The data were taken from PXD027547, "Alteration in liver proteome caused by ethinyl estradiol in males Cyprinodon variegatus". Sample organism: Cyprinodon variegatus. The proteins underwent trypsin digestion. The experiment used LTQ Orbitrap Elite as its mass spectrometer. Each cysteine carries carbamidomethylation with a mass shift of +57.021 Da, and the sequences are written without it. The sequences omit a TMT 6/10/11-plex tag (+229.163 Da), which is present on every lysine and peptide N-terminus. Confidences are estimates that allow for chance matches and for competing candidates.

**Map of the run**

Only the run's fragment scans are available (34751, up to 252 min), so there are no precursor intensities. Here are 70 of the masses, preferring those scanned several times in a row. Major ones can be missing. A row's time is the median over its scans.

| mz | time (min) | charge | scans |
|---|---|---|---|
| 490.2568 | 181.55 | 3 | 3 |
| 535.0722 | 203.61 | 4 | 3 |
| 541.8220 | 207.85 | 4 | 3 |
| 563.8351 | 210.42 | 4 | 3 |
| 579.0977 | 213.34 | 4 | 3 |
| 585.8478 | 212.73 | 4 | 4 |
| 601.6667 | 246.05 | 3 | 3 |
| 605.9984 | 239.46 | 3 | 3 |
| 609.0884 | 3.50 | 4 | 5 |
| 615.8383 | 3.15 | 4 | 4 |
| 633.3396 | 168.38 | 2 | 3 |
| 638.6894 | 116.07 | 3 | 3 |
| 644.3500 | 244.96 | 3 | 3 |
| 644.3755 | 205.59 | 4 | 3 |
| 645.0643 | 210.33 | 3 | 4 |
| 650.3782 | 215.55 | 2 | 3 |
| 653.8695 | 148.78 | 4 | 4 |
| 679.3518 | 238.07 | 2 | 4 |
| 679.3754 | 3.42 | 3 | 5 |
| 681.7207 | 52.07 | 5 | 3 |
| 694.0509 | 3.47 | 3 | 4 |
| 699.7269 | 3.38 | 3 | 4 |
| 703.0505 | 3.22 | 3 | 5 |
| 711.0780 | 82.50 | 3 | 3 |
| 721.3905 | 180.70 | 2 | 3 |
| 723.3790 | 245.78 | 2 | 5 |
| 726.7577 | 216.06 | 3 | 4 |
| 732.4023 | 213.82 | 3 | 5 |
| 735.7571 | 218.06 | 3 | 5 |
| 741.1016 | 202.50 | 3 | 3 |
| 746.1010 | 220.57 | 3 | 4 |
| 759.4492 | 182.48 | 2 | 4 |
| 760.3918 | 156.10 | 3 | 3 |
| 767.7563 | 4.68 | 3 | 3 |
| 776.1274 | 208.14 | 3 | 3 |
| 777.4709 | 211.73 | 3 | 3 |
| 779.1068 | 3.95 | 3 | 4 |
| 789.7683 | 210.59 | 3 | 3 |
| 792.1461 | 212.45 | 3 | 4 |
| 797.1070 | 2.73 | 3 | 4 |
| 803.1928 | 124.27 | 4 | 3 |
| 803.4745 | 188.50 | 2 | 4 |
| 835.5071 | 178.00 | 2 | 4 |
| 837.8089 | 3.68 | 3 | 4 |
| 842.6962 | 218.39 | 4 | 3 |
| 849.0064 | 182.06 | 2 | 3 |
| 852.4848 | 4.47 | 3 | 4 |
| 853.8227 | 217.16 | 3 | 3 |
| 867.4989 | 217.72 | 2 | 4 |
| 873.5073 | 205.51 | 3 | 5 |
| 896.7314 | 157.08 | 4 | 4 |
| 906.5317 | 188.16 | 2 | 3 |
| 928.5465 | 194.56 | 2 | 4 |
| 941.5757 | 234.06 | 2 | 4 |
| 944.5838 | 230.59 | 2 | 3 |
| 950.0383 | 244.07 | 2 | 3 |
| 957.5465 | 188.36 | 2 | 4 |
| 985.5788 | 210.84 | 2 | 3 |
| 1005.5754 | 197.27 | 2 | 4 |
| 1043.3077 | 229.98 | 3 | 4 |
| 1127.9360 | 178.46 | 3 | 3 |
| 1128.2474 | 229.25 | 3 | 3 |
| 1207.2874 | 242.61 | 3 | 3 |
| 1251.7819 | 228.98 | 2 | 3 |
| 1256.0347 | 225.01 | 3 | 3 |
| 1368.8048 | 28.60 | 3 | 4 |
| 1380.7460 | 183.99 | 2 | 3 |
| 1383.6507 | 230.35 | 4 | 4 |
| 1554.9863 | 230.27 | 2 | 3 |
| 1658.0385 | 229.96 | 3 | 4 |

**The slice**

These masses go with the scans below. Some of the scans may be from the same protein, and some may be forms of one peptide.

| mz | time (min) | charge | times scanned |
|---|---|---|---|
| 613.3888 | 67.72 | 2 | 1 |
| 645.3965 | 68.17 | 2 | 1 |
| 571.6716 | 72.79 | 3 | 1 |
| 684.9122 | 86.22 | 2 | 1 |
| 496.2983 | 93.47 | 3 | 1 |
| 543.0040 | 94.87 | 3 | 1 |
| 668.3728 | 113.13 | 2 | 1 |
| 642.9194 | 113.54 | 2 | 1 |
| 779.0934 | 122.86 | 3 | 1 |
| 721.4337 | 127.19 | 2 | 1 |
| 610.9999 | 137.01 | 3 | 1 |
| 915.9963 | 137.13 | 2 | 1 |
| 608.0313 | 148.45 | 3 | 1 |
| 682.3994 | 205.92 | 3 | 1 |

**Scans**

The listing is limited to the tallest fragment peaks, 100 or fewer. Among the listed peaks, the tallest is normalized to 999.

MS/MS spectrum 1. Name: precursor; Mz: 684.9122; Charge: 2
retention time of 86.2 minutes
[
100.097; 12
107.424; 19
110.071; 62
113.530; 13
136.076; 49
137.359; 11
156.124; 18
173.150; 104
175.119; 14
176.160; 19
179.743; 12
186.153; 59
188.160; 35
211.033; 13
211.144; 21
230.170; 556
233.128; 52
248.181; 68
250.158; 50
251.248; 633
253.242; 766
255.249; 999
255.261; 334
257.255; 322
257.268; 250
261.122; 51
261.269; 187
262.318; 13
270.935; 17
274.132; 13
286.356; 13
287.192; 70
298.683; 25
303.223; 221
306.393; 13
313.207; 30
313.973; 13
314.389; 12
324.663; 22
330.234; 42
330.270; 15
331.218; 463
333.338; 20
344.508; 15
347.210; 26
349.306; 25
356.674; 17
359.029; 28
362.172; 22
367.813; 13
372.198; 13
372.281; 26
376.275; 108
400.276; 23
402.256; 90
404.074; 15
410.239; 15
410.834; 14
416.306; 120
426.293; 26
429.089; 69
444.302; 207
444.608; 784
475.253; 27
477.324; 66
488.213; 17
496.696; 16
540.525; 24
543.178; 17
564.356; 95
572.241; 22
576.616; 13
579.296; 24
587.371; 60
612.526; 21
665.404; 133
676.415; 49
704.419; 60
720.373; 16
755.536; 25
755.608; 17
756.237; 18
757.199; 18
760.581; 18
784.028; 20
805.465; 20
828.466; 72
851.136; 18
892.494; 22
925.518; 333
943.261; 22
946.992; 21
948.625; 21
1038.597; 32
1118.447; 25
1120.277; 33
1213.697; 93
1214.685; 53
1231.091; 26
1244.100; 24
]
Candidates:
  TLPYTSTK (prob. 99%)
Source protein: Hydroxysteroid (11-beta) dehydrogenase 1-like a (A0A3Q2EB23)
Fragment matches: 230.17: cleaved tag | 331.22: b1 | 925.52: y6 | 303.22: a1 | 444.30: b2 | 665.40: y4 | 416.31: a2 | 376.28: y1 | 564.36: y3 | 828.47: y5 | 477.32: y2 | 704.42: b4 | 136.08: immonium Y | 1038.60: y7 | 475.25: internal LPYT | 426.29: b2-H2O | 892.49: b6 | 362.17: internal PYT | 805.47: b5

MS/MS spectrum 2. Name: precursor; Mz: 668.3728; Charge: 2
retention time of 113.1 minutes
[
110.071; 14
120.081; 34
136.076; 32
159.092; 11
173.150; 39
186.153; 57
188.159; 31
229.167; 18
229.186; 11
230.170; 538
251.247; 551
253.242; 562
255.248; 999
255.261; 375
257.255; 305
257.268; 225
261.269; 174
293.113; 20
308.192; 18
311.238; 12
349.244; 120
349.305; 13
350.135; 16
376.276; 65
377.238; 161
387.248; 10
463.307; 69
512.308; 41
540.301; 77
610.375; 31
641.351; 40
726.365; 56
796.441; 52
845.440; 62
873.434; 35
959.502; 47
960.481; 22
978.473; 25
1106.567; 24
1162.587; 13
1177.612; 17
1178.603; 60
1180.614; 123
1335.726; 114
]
Candidates:
  FYEGFSK (prob. 98%)
Source protein: Heat shock protein 90, alpha (cytosolic), class B member 1 (A0A3Q2DPU2)
Fragment matches: 230.17: cleaved tag | 377.24: b1 | 349.24: a1 | 1335.73: prec | 540.30: b2 | 463.31: y2 | 376.28: y1 | 845.44: a5 | 726.37: b4 | 796.44: y5 | 959.50: y6 | 512.31: a2 | 641.35: a3 | 873.43: b5 | 120.08: immonium F | 136.08: immonium Y | 610.38: y3

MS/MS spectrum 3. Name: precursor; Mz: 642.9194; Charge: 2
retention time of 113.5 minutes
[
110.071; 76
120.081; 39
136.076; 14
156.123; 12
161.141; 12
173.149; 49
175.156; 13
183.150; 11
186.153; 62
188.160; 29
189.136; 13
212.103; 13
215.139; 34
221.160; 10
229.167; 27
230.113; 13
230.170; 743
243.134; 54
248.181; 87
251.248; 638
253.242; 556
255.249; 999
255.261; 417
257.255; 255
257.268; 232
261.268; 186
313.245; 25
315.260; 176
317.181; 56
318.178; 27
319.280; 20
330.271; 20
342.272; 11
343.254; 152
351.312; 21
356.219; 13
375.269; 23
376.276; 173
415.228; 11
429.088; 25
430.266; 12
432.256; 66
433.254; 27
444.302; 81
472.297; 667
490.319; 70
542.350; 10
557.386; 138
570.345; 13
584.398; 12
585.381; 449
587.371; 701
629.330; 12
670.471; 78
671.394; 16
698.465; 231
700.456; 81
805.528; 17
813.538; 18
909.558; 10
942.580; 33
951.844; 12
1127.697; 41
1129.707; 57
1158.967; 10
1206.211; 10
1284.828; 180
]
Candidates:
  IEIIPNK (prob. 99%)
Source protein: Heat shock protein 90, alpha (cytosolic), class B member 1 (A0A3Q2DPU2)
Fragment matches: 230.17: cleaved tag | 587.37: y3 | 472.30: b2 | 585.38: b3 | 698.47: b4 | 1284.83: prec | 315.26: a1 | 376.28: y1 | 343.25: b1 | 557.39: a3 | 444.30: a2 | 700.46: y4 | 670.47: a4 | 490.32: y2 | 942.58: y6 | 813.54: y5 | 570.35: y3-NH3 | 356.22: internal EII | 909.56: b6

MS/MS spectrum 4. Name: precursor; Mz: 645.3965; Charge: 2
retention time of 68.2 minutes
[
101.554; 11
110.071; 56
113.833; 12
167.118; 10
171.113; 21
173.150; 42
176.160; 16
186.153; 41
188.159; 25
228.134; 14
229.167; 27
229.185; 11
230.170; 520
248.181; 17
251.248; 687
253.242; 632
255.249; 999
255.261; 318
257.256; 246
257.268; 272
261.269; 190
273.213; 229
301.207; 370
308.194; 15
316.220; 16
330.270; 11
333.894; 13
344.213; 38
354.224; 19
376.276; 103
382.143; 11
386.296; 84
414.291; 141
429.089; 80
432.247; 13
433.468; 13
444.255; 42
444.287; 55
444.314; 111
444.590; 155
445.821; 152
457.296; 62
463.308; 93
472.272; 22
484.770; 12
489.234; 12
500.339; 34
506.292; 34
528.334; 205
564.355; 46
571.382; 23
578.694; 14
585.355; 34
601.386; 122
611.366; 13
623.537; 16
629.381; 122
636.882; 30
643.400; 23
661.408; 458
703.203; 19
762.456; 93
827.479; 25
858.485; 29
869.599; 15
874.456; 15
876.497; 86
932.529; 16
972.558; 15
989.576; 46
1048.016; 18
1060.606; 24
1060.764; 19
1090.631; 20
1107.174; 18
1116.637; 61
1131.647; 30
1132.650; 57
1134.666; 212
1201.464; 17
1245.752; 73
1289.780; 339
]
Candidates:
  AINTPTSK (prob. 99%)
Source protein: LLGL scribble cell polarity complex component 1 (A0A3Q2G7E5)
Fragment matches: 230.17: cleaved tag | 661.41: y4 | 301.21: b1 | 1289.78: prec | 273.21: a1 | 528.33: b3 | 414.29: b2 | 601.39: a4 | 629.38: b4 | 376.28: y1 | 762.46: y5 | 463.31: y2 | 876.50: y6 | 386.30: a2 | 564.36: y3 | 989.58: y7 | 500.34: a3 | 636.88: prec-NH3^2 | 858.49: y6-H2O | 827.48: b6 | 643.40: y4-H2O | 972.56: y7-NH3 | 611.37: b4-H2O

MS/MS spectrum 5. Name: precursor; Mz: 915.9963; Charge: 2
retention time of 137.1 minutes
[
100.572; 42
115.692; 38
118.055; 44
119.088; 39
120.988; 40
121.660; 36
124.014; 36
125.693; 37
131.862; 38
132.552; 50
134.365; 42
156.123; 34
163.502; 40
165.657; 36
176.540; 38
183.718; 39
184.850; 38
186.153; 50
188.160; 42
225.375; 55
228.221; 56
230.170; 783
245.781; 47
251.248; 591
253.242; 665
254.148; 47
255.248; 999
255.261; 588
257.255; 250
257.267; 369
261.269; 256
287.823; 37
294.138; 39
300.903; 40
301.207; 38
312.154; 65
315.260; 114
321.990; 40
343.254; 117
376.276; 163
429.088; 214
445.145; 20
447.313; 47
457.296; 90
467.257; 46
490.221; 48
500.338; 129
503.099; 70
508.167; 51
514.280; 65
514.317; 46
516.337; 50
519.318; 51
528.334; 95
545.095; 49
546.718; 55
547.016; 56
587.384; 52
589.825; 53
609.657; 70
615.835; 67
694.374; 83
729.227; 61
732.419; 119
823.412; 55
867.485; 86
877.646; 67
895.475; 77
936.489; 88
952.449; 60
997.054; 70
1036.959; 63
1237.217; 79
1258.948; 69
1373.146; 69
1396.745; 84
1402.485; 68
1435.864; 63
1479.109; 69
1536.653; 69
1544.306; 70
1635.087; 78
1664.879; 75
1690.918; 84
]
Candidates:
  INAFGYLECSAK (prob. 90%)
Source protein: a variant or close relative of Ras homolog gene family, member Ab (A0A3Q2DXK1)
Fragment matches: 230.17: cleaved tag | 376.28: y1 | 500.34: a3 | 732.42: b5 | 343.25: b1 | 315.26: a1 | 528.33: b3 | 457.30: b2 | 936.49: y6 | 867.49: a6 | 694.37: y4 | 895.48: b6 | 823.41: y5 | 516.34: y3-H2O | 447.31: y2

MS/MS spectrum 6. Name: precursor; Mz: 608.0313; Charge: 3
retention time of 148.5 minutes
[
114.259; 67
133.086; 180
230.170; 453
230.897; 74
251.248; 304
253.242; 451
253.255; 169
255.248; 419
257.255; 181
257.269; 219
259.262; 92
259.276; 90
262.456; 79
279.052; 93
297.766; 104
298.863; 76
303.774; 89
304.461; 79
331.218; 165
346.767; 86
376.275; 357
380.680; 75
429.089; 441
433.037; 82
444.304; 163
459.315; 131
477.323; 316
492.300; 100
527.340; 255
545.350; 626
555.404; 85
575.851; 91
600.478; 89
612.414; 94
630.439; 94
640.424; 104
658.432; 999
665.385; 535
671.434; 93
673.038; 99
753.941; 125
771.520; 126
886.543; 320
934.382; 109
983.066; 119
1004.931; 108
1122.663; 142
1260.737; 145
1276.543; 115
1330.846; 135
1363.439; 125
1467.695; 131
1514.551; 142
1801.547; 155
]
Candidates:
  TLTLLDTGIGMTK (prob. 50%)
  TLTLIDTGIGMTK (prob. 50%)
Leucine and isoleucine cannot be told apart here.
Source protein: Heat shock protein 90, alpha (cytosolic), class B member 1 (A0A3Q2DPU2)
Fragment matches for the first candidate: 658.43: b4 | 545.35: b3 | 665.39: y4 | 230.17: cleaved tag | 376.28: y1 | 886.54: b6 | 477.32: y2 | 527.34: b3-H2O | 331.22: b1 | 444.30: b2 | 459.32: y2-H2O | 771.52: b5 | 640.42: b4-H2O | 630.44: a4

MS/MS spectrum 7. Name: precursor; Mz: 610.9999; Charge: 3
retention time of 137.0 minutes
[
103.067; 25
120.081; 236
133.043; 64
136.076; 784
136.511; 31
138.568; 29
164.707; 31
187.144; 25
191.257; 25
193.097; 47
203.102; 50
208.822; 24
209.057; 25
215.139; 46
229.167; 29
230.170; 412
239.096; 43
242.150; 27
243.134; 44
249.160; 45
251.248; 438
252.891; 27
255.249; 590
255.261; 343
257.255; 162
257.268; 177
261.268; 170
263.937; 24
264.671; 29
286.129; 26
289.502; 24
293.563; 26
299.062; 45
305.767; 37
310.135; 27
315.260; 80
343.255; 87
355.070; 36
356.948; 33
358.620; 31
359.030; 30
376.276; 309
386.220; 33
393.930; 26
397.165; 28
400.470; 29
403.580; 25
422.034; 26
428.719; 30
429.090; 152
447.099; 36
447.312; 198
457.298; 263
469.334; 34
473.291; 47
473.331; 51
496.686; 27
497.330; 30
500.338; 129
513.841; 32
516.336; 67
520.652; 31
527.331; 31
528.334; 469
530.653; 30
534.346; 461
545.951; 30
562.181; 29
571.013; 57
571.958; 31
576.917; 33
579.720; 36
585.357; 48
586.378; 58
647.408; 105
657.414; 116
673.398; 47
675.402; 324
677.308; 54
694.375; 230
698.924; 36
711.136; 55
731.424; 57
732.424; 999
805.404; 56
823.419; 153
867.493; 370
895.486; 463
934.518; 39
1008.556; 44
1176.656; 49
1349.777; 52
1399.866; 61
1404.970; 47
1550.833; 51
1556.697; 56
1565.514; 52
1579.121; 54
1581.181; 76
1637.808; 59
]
The same neutral mass as scan 5, in a different charge state and at about the same time. Recurring here: that scan's b2, b3, b5, b6, y1, y2, y4 and y5.
Candidates:
  INAFGYLECSAK (prob. 99%)
Source protein: a variant or close relative of Ras homolog gene family, member Ab (A0A3Q2DXK1)
Fragment matches: 732.42: b5 | 136.08: immonium Y | 528.33: b3 | 895.49: b6 | 534.35: y3 | 230.17: cleaved tag | 867.49: a6 | 675.40: b4 | 376.28: y1 | 457.30: b2 | 120.08: immonium F | 694.38: y4 | 447.31: y2 | 823.42: y5 | 500.34: a3 | 647.41: a4 | 343.26: b1 | 315.26: a1 | 516.34: y3-H2O | 133.04: immonium C(cam) | 805.40: y5-H2O | 215.14: internal LE-CO | 243.13: internal LE

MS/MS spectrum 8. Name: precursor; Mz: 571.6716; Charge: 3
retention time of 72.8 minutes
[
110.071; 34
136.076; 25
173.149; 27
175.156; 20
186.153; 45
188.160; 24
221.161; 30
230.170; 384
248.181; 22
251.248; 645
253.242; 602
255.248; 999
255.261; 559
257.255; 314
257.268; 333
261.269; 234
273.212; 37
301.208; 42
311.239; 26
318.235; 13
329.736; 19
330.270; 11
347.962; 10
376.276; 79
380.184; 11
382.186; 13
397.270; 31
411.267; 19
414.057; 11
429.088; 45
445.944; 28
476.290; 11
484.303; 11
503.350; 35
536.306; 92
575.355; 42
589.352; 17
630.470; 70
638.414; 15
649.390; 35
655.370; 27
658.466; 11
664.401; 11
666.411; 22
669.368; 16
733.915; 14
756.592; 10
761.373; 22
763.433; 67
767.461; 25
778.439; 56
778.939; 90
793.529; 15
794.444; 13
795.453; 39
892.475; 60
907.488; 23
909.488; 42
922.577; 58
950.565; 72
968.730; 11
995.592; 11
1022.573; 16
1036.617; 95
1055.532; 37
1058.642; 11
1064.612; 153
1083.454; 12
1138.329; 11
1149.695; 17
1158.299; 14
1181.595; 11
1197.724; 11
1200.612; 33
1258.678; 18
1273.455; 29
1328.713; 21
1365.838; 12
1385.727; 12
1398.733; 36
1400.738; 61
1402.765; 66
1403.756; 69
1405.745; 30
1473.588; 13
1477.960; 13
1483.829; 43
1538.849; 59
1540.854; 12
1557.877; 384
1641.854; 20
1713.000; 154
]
Candidates:
  AKYENLCK (prob. 90%)
Source protein: Heat shock protein 90, alpha (cytosolic), class B member 1 (A0A3Q2DPU2)
Fragment matches: 230.17: cleaved tag | 1713.00: prec | 1064.61: b5 | 1036.62: a5 | 536.31: y2 | 376.28: y1 | 950.57: b4 | 630.47: a2 | 763.43: y4 | 892.48: y5 | 922.58: a4 | 301.21: b1 | 273.21: a1 | 1055.53: y6 | 649.39: y3 | 136.08: immonium Y | 411.27: b3^2 | 329.74: b2^2 | 589.35: b6^2 | 669.37: b7^2 | 793.53: a3 | 658.47: b2

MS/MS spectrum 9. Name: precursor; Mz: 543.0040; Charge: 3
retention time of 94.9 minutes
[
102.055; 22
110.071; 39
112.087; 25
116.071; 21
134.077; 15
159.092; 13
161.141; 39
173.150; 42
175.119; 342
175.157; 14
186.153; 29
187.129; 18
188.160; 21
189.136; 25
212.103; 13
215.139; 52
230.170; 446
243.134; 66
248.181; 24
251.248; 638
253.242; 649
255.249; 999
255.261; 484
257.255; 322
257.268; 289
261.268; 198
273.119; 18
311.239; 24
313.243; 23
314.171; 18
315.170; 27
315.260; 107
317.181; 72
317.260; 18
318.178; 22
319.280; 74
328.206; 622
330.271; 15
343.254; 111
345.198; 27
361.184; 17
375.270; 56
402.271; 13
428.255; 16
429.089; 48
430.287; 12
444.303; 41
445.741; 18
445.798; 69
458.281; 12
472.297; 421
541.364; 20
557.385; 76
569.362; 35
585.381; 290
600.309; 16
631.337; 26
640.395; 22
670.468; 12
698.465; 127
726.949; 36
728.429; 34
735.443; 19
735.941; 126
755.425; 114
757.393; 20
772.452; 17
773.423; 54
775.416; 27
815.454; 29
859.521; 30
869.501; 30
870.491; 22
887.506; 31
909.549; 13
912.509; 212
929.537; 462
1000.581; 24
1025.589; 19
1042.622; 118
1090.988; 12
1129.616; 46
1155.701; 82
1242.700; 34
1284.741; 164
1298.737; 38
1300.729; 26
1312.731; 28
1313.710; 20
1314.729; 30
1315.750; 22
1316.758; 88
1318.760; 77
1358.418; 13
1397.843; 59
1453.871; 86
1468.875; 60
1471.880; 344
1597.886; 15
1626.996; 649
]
Compared with scan 3, this peptide measures about 342.17 Da heavier. Recurring here: that scan's b1, b2, b3 and b4. Shifted by that mass: scan 3's y3 to 929.54 (y6 here), y4 to 1042.62 (y7 here), y5 to 1155.70 (y8 here), y6 to 1284.74 (y9 here).
Candidates:
  IEIIPNKADR (prob. 99%)
Source protein: Heat shock protein 90, alpha (cytosolic), class B member 1 (A0A3Q2DPU2)
Fragment matches: 1627.00: prec | 929.54: y6 | 230.17: cleaved tag | 472.30: b2 | 175.12: y1 | 585.38: b3 | 912.51: y6-NH3 | 1284.74: y9 | 698.47: b4 | 1042.62: y7 | 755.43: internal PNKAD | 343.25: b1 | 315.26: a1 | 1155.70: y8 | 557.39: a3 | 444.30: a2 | 726.95: b9^2 | 569.36: internal PNK | 815.45: y5-NH3 | 112.09: immonium R-NH3 | 640.40: internal PNKA | 102.06: immonium E | 1025.59: y7-NH3 | 273.12: y2-NH3 | 361.18: y3 | 670.47: a4

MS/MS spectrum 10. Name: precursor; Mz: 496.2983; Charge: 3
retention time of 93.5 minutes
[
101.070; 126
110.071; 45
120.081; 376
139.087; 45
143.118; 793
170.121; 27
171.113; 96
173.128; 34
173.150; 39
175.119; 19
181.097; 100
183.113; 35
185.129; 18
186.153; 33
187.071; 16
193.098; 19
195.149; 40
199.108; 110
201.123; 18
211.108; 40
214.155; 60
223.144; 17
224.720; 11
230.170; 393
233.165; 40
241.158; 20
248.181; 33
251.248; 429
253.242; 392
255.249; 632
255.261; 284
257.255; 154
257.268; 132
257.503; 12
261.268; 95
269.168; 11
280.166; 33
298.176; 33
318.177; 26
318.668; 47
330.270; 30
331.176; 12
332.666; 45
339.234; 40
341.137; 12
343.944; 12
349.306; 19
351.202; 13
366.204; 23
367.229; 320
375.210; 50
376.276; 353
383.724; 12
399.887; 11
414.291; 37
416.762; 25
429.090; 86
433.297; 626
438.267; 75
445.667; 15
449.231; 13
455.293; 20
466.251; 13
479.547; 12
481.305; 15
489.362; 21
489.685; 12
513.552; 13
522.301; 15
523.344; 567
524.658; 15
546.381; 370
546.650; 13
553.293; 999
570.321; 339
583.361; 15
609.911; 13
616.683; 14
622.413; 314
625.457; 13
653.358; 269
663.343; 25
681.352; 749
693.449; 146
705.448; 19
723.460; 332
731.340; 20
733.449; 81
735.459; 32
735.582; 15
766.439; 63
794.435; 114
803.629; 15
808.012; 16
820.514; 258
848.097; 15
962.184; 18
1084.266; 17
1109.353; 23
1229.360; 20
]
Candidates:
  HADQLFLGK (prob. 99%)
Source protein: LLGL scribble cell polarity complex component 1 (A0A3Q2G7E5)
Fragment matches: 553.29: b3 | 681.35: b4 | 433.30: y2 | 230.17: cleaved tag | 120.08: immonium F | 546.38: y3 | 376.28: y1 | 367.23: b1 | 653.36: a4 | 693.45: y4 | 101.07: immonium Q | 794.44: b5 | 438.27: b2 | 766.44: a5 | 110.07: immonium H | 332.67: b4-NH3^2 | 339.23: a1 | 663.34: b4-H2O

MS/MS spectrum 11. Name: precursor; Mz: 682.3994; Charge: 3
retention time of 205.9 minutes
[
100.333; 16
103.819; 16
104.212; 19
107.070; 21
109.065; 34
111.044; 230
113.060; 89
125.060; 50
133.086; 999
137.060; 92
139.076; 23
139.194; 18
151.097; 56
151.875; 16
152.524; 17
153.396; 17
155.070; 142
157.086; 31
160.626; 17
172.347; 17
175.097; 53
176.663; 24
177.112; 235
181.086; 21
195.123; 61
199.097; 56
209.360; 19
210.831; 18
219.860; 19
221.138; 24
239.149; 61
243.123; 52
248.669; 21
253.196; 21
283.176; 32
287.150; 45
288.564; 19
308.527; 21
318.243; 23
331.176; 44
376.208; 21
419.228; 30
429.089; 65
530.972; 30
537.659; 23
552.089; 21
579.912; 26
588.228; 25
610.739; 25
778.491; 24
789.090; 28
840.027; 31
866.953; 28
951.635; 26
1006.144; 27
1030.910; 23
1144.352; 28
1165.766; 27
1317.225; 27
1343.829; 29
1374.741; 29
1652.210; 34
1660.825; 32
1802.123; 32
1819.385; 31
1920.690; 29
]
Candidates: no peptide assigned

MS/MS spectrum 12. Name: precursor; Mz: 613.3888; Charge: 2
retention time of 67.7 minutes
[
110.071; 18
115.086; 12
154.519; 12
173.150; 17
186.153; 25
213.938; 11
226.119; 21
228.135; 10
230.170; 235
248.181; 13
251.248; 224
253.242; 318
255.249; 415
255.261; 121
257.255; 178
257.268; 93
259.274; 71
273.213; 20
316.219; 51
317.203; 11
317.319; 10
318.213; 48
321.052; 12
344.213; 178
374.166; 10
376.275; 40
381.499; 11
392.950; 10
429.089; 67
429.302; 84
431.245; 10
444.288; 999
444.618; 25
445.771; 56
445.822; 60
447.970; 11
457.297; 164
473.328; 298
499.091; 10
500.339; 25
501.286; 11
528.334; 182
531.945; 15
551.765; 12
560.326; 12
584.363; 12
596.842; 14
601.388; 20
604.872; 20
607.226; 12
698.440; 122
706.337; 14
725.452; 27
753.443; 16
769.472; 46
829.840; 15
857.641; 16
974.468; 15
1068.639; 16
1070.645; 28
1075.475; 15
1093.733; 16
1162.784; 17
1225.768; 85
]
Candidates:
  NLAPQPK (prob. 99%)
Source protein: LLGL scribble cell polarity complex component 1 (A0A3Q2G7E5)
Fragment matches: 473.33: y2 | 230.17: cleaved tag | 528.33: b3 | 344.21: b1 | 457.30: b2 | 698.44: y4 | 1225.77: prec | 429.30: a2 | 316.22: a1 | 769.47: y5 | 376.28: y1 | 725.45: a5 | 500.34: a3 | 601.39: y3 | 604.87: prec-NH3^2 | 753.44: b5 | 584.36: y3-NH3

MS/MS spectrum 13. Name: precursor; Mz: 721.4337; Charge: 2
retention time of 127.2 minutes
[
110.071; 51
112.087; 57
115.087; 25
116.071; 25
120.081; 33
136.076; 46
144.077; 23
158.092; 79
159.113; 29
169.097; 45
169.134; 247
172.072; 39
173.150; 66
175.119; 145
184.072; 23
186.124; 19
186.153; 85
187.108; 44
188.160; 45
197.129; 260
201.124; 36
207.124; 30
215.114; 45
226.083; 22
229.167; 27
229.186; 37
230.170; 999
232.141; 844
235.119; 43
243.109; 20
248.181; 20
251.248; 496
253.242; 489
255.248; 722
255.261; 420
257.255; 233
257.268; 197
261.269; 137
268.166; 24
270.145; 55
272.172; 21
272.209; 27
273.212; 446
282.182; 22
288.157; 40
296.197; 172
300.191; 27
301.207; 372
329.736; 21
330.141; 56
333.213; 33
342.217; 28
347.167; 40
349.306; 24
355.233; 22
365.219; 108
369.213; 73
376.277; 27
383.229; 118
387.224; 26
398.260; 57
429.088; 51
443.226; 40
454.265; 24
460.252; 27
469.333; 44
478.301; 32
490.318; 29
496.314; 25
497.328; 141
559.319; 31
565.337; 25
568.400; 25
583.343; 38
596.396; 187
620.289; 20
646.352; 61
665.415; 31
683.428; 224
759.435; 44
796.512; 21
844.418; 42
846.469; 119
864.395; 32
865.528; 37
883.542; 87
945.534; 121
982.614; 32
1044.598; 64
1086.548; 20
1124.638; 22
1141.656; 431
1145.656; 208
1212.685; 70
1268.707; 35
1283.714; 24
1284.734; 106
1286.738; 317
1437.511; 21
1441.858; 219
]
Candidates:
  APVVSISVLDGR (prob. 99%)
Source protein: LLGL scribble cell polarity complex component 1 (A0A3Q2G7E5)
Fragment matches: 230.17: cleaved tag | 232.14: y2 | 273.21: a1 | 1141.66: y11 | 301.21: b1 | 683.43: b5 | 1441.86: prec | 596.40: b4 | 296.20: internal PVV | 175.12: y1 | 497.33: b3 | 945.53: y9 | 846.47: y8 | 383.23: internal PVVS | 883.54: b7 | 158.09: y1-NH3 | 1044.60: y10 | 646.35: y6 | 112.09: immonium R-NH3 | 398.26: b2 | 330.14: y3-NH3 | 270.15: internal SIS-H2O | 215.11: y2-NH3 | 759.44: y7 | 469.33: a3 | 443.23: y4-NH3 | 288.16: internal SIS | 347.17: y3 | 583.34: internal PVVSIS | 865.53: b7-H2O | 982.61: b8 | 665.42: b5-H2O | 559.32: y5 | 300.19: internal VSI | 460.25: y4 | 387.22: internal VSIS | 496.31: internal PVVSI | 568.40: a4 | 1124.64: y11-NH3 | 282.18: internal VSI-H2O | 796.51: b6

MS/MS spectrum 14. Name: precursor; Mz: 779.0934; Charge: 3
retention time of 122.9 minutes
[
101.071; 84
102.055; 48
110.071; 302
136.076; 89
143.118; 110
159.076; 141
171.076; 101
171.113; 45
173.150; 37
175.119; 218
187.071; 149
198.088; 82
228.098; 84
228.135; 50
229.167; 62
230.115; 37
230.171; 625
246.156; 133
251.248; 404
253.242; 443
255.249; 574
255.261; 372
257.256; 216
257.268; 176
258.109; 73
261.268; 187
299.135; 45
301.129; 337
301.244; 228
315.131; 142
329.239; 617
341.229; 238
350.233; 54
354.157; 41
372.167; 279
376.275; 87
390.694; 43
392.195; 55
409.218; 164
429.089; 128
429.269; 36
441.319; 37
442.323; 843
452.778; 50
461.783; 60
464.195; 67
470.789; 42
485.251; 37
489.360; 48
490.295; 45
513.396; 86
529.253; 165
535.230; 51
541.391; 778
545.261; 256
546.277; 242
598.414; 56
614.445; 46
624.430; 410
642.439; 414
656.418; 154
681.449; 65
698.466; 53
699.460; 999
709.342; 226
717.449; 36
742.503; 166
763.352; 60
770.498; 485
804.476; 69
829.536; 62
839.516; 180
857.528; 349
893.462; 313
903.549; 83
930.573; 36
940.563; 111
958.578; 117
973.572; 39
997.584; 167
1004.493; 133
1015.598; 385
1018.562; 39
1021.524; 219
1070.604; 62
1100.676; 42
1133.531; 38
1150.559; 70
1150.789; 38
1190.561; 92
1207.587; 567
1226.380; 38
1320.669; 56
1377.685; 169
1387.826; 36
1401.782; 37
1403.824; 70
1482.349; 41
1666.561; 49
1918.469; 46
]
Candidates:
  VLVTGASTGIGEQIAYHYAR (prob. 99%)
Source protein: Hydroxysteroid (11-beta) dehydrogenase 1-like a (A0A3Q2EB23)
Fragment matches: 699.46: b5 | 442.32: b2 | 541.39: b3 | 230.17: cleaved tag | 329.24: b1 | 1207.59: y10 | 770.50: b6 | 642.44: b4 | 624.43: b4-H2O | 1015.60: b9 | 857.53: b7 | 301.13: internal YH | 893.46: y7 | 110.07: immonium H | 372.17: internal AYH | 546.28: y4 | 301.24: a1 | 709.34: y5 | 1021.52: y8 | 175.12: y1 | 839.52: b7-H2O | 1377.69: y12 | 997.58: b9-H2O | 742.50: a6 | 529.25: y4-NH3 | 409.22: y3 | 187.07: internal GE | 315.13: internal GEQ | 159.08: internal TG | 246.16: y2 | 1004.49: y8-NH3 | 958.58: b8 | 940.56: b8-H2O | 143.12: internal GI-CO | 1190.56: y10-NH3 | 136.08: immonium Y | 513.40: a3 | 101.07: immonium Q | 258.11: internal EQ | 1150.56: y9 | 464.20: internal YHY | 681.45: b5-H2O | 829.54: a7 | 763.35: y6-NH3 | 1320.67: y11 | 392.20: y3-NH3 | 535.23: internal AYHY | 228.14: internal GIG | 102.06: immonium E | 614.45: a4 | 171.11: internal GI | 390.69: y6^2 | 1133.53: y9-NH3 | 485.25: internal IAYH | 230.12: internal TGA
Probable co-eluting peptide: VLVDVSNNLK, charge 2, m/z 779.98; its peaks: 376.28: y1 | 489.36: y2 | 656.42: b4 | 717.45: y4 | 804.48: y5 | 903.55: y6 | 1070.60: b8

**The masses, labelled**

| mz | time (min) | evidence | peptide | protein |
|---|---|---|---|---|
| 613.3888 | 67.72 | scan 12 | NLAPQPK | LLGL scribble cell polarity complex component 1 (A0A3Q2G7E5) |
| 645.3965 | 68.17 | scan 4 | AINTPTSK | LLGL scribble cell polarity complex component 1 (A0A3Q2G7E5) |
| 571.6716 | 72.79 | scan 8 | AKYENLCK | Heat shock protein 90, alpha (cytosolic), class B member 1 (A0A3Q2DPU2) |
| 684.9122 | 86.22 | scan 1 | TLPYTSTK | Hydroxysteroid (11-beta) dehydrogenase 1-like a (A0A3Q2EB23) |
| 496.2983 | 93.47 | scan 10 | HADQLFLGK | LLGL scribble cell polarity complex component 1 (A0A3Q2G7E5) |
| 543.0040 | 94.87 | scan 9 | IEIIPNKADR | Heat shock protein 90, alpha (cytosolic), class B member 1 (A0A3Q2DPU2) |
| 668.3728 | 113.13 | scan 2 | FYEGFSK | Heat shock protein 90, alpha (cytosolic), class B member 1 (A0A3Q2DPU2) |
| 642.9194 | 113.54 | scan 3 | IEIIPNK | Heat shock protein 90, alpha (cytosolic), class B member 1 (A0A3Q2DPU2) |
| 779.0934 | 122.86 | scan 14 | VLVTGASTGIGEQIAYHYAR | Hydroxysteroid (11-beta) dehydrogenase 1-like a (A0A3Q2EB23) |
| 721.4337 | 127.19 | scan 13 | APVVSISVLDGR | LLGL scribble cell polarity complex component 1 (A0A3Q2G7E5) |
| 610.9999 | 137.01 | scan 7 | INAFGYLECSAK | a variant or close relative of Ras homolog gene family, member Ab (A0A3Q2DXK1) |
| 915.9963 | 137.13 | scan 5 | INAFGYLECSAK | a variant or close relative of Ras homolog gene family, member Ab (A0A3Q2DXK1) |
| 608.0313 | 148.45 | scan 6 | TLTLLDTGIGMTK (I or L uncertain) | Heat shock protein 90, alpha (cytosolic), class B member 1 (A0A3Q2DPU2) |
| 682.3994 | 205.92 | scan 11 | unknown | - |

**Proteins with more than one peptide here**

- Scans 1 and 14: 2 peptides of Hydroxysteroid (11-beta) dehydrogenase 1-like a (A0A3Q2EB23). These scans cover residues 36-55 and 179-186 of its 286 residues.
- Scans 2, 3, 6, 8 and 9: 5 peptides of Heat shock protein 90, alpha (cytosolic), class B member 1 (A0A3Q2DPU2). These scans cover residues 72-94, 428-434 and 557-564 of its 724 residues.
- Scans 4, 10, 12 and 13: 4 peptides of LLGL scribble cell polarity complex component 1 (A0A3Q2G7E5). These scans cover residues 235-243, 442-448, 687-694 and 799-810 of its 1064 residues.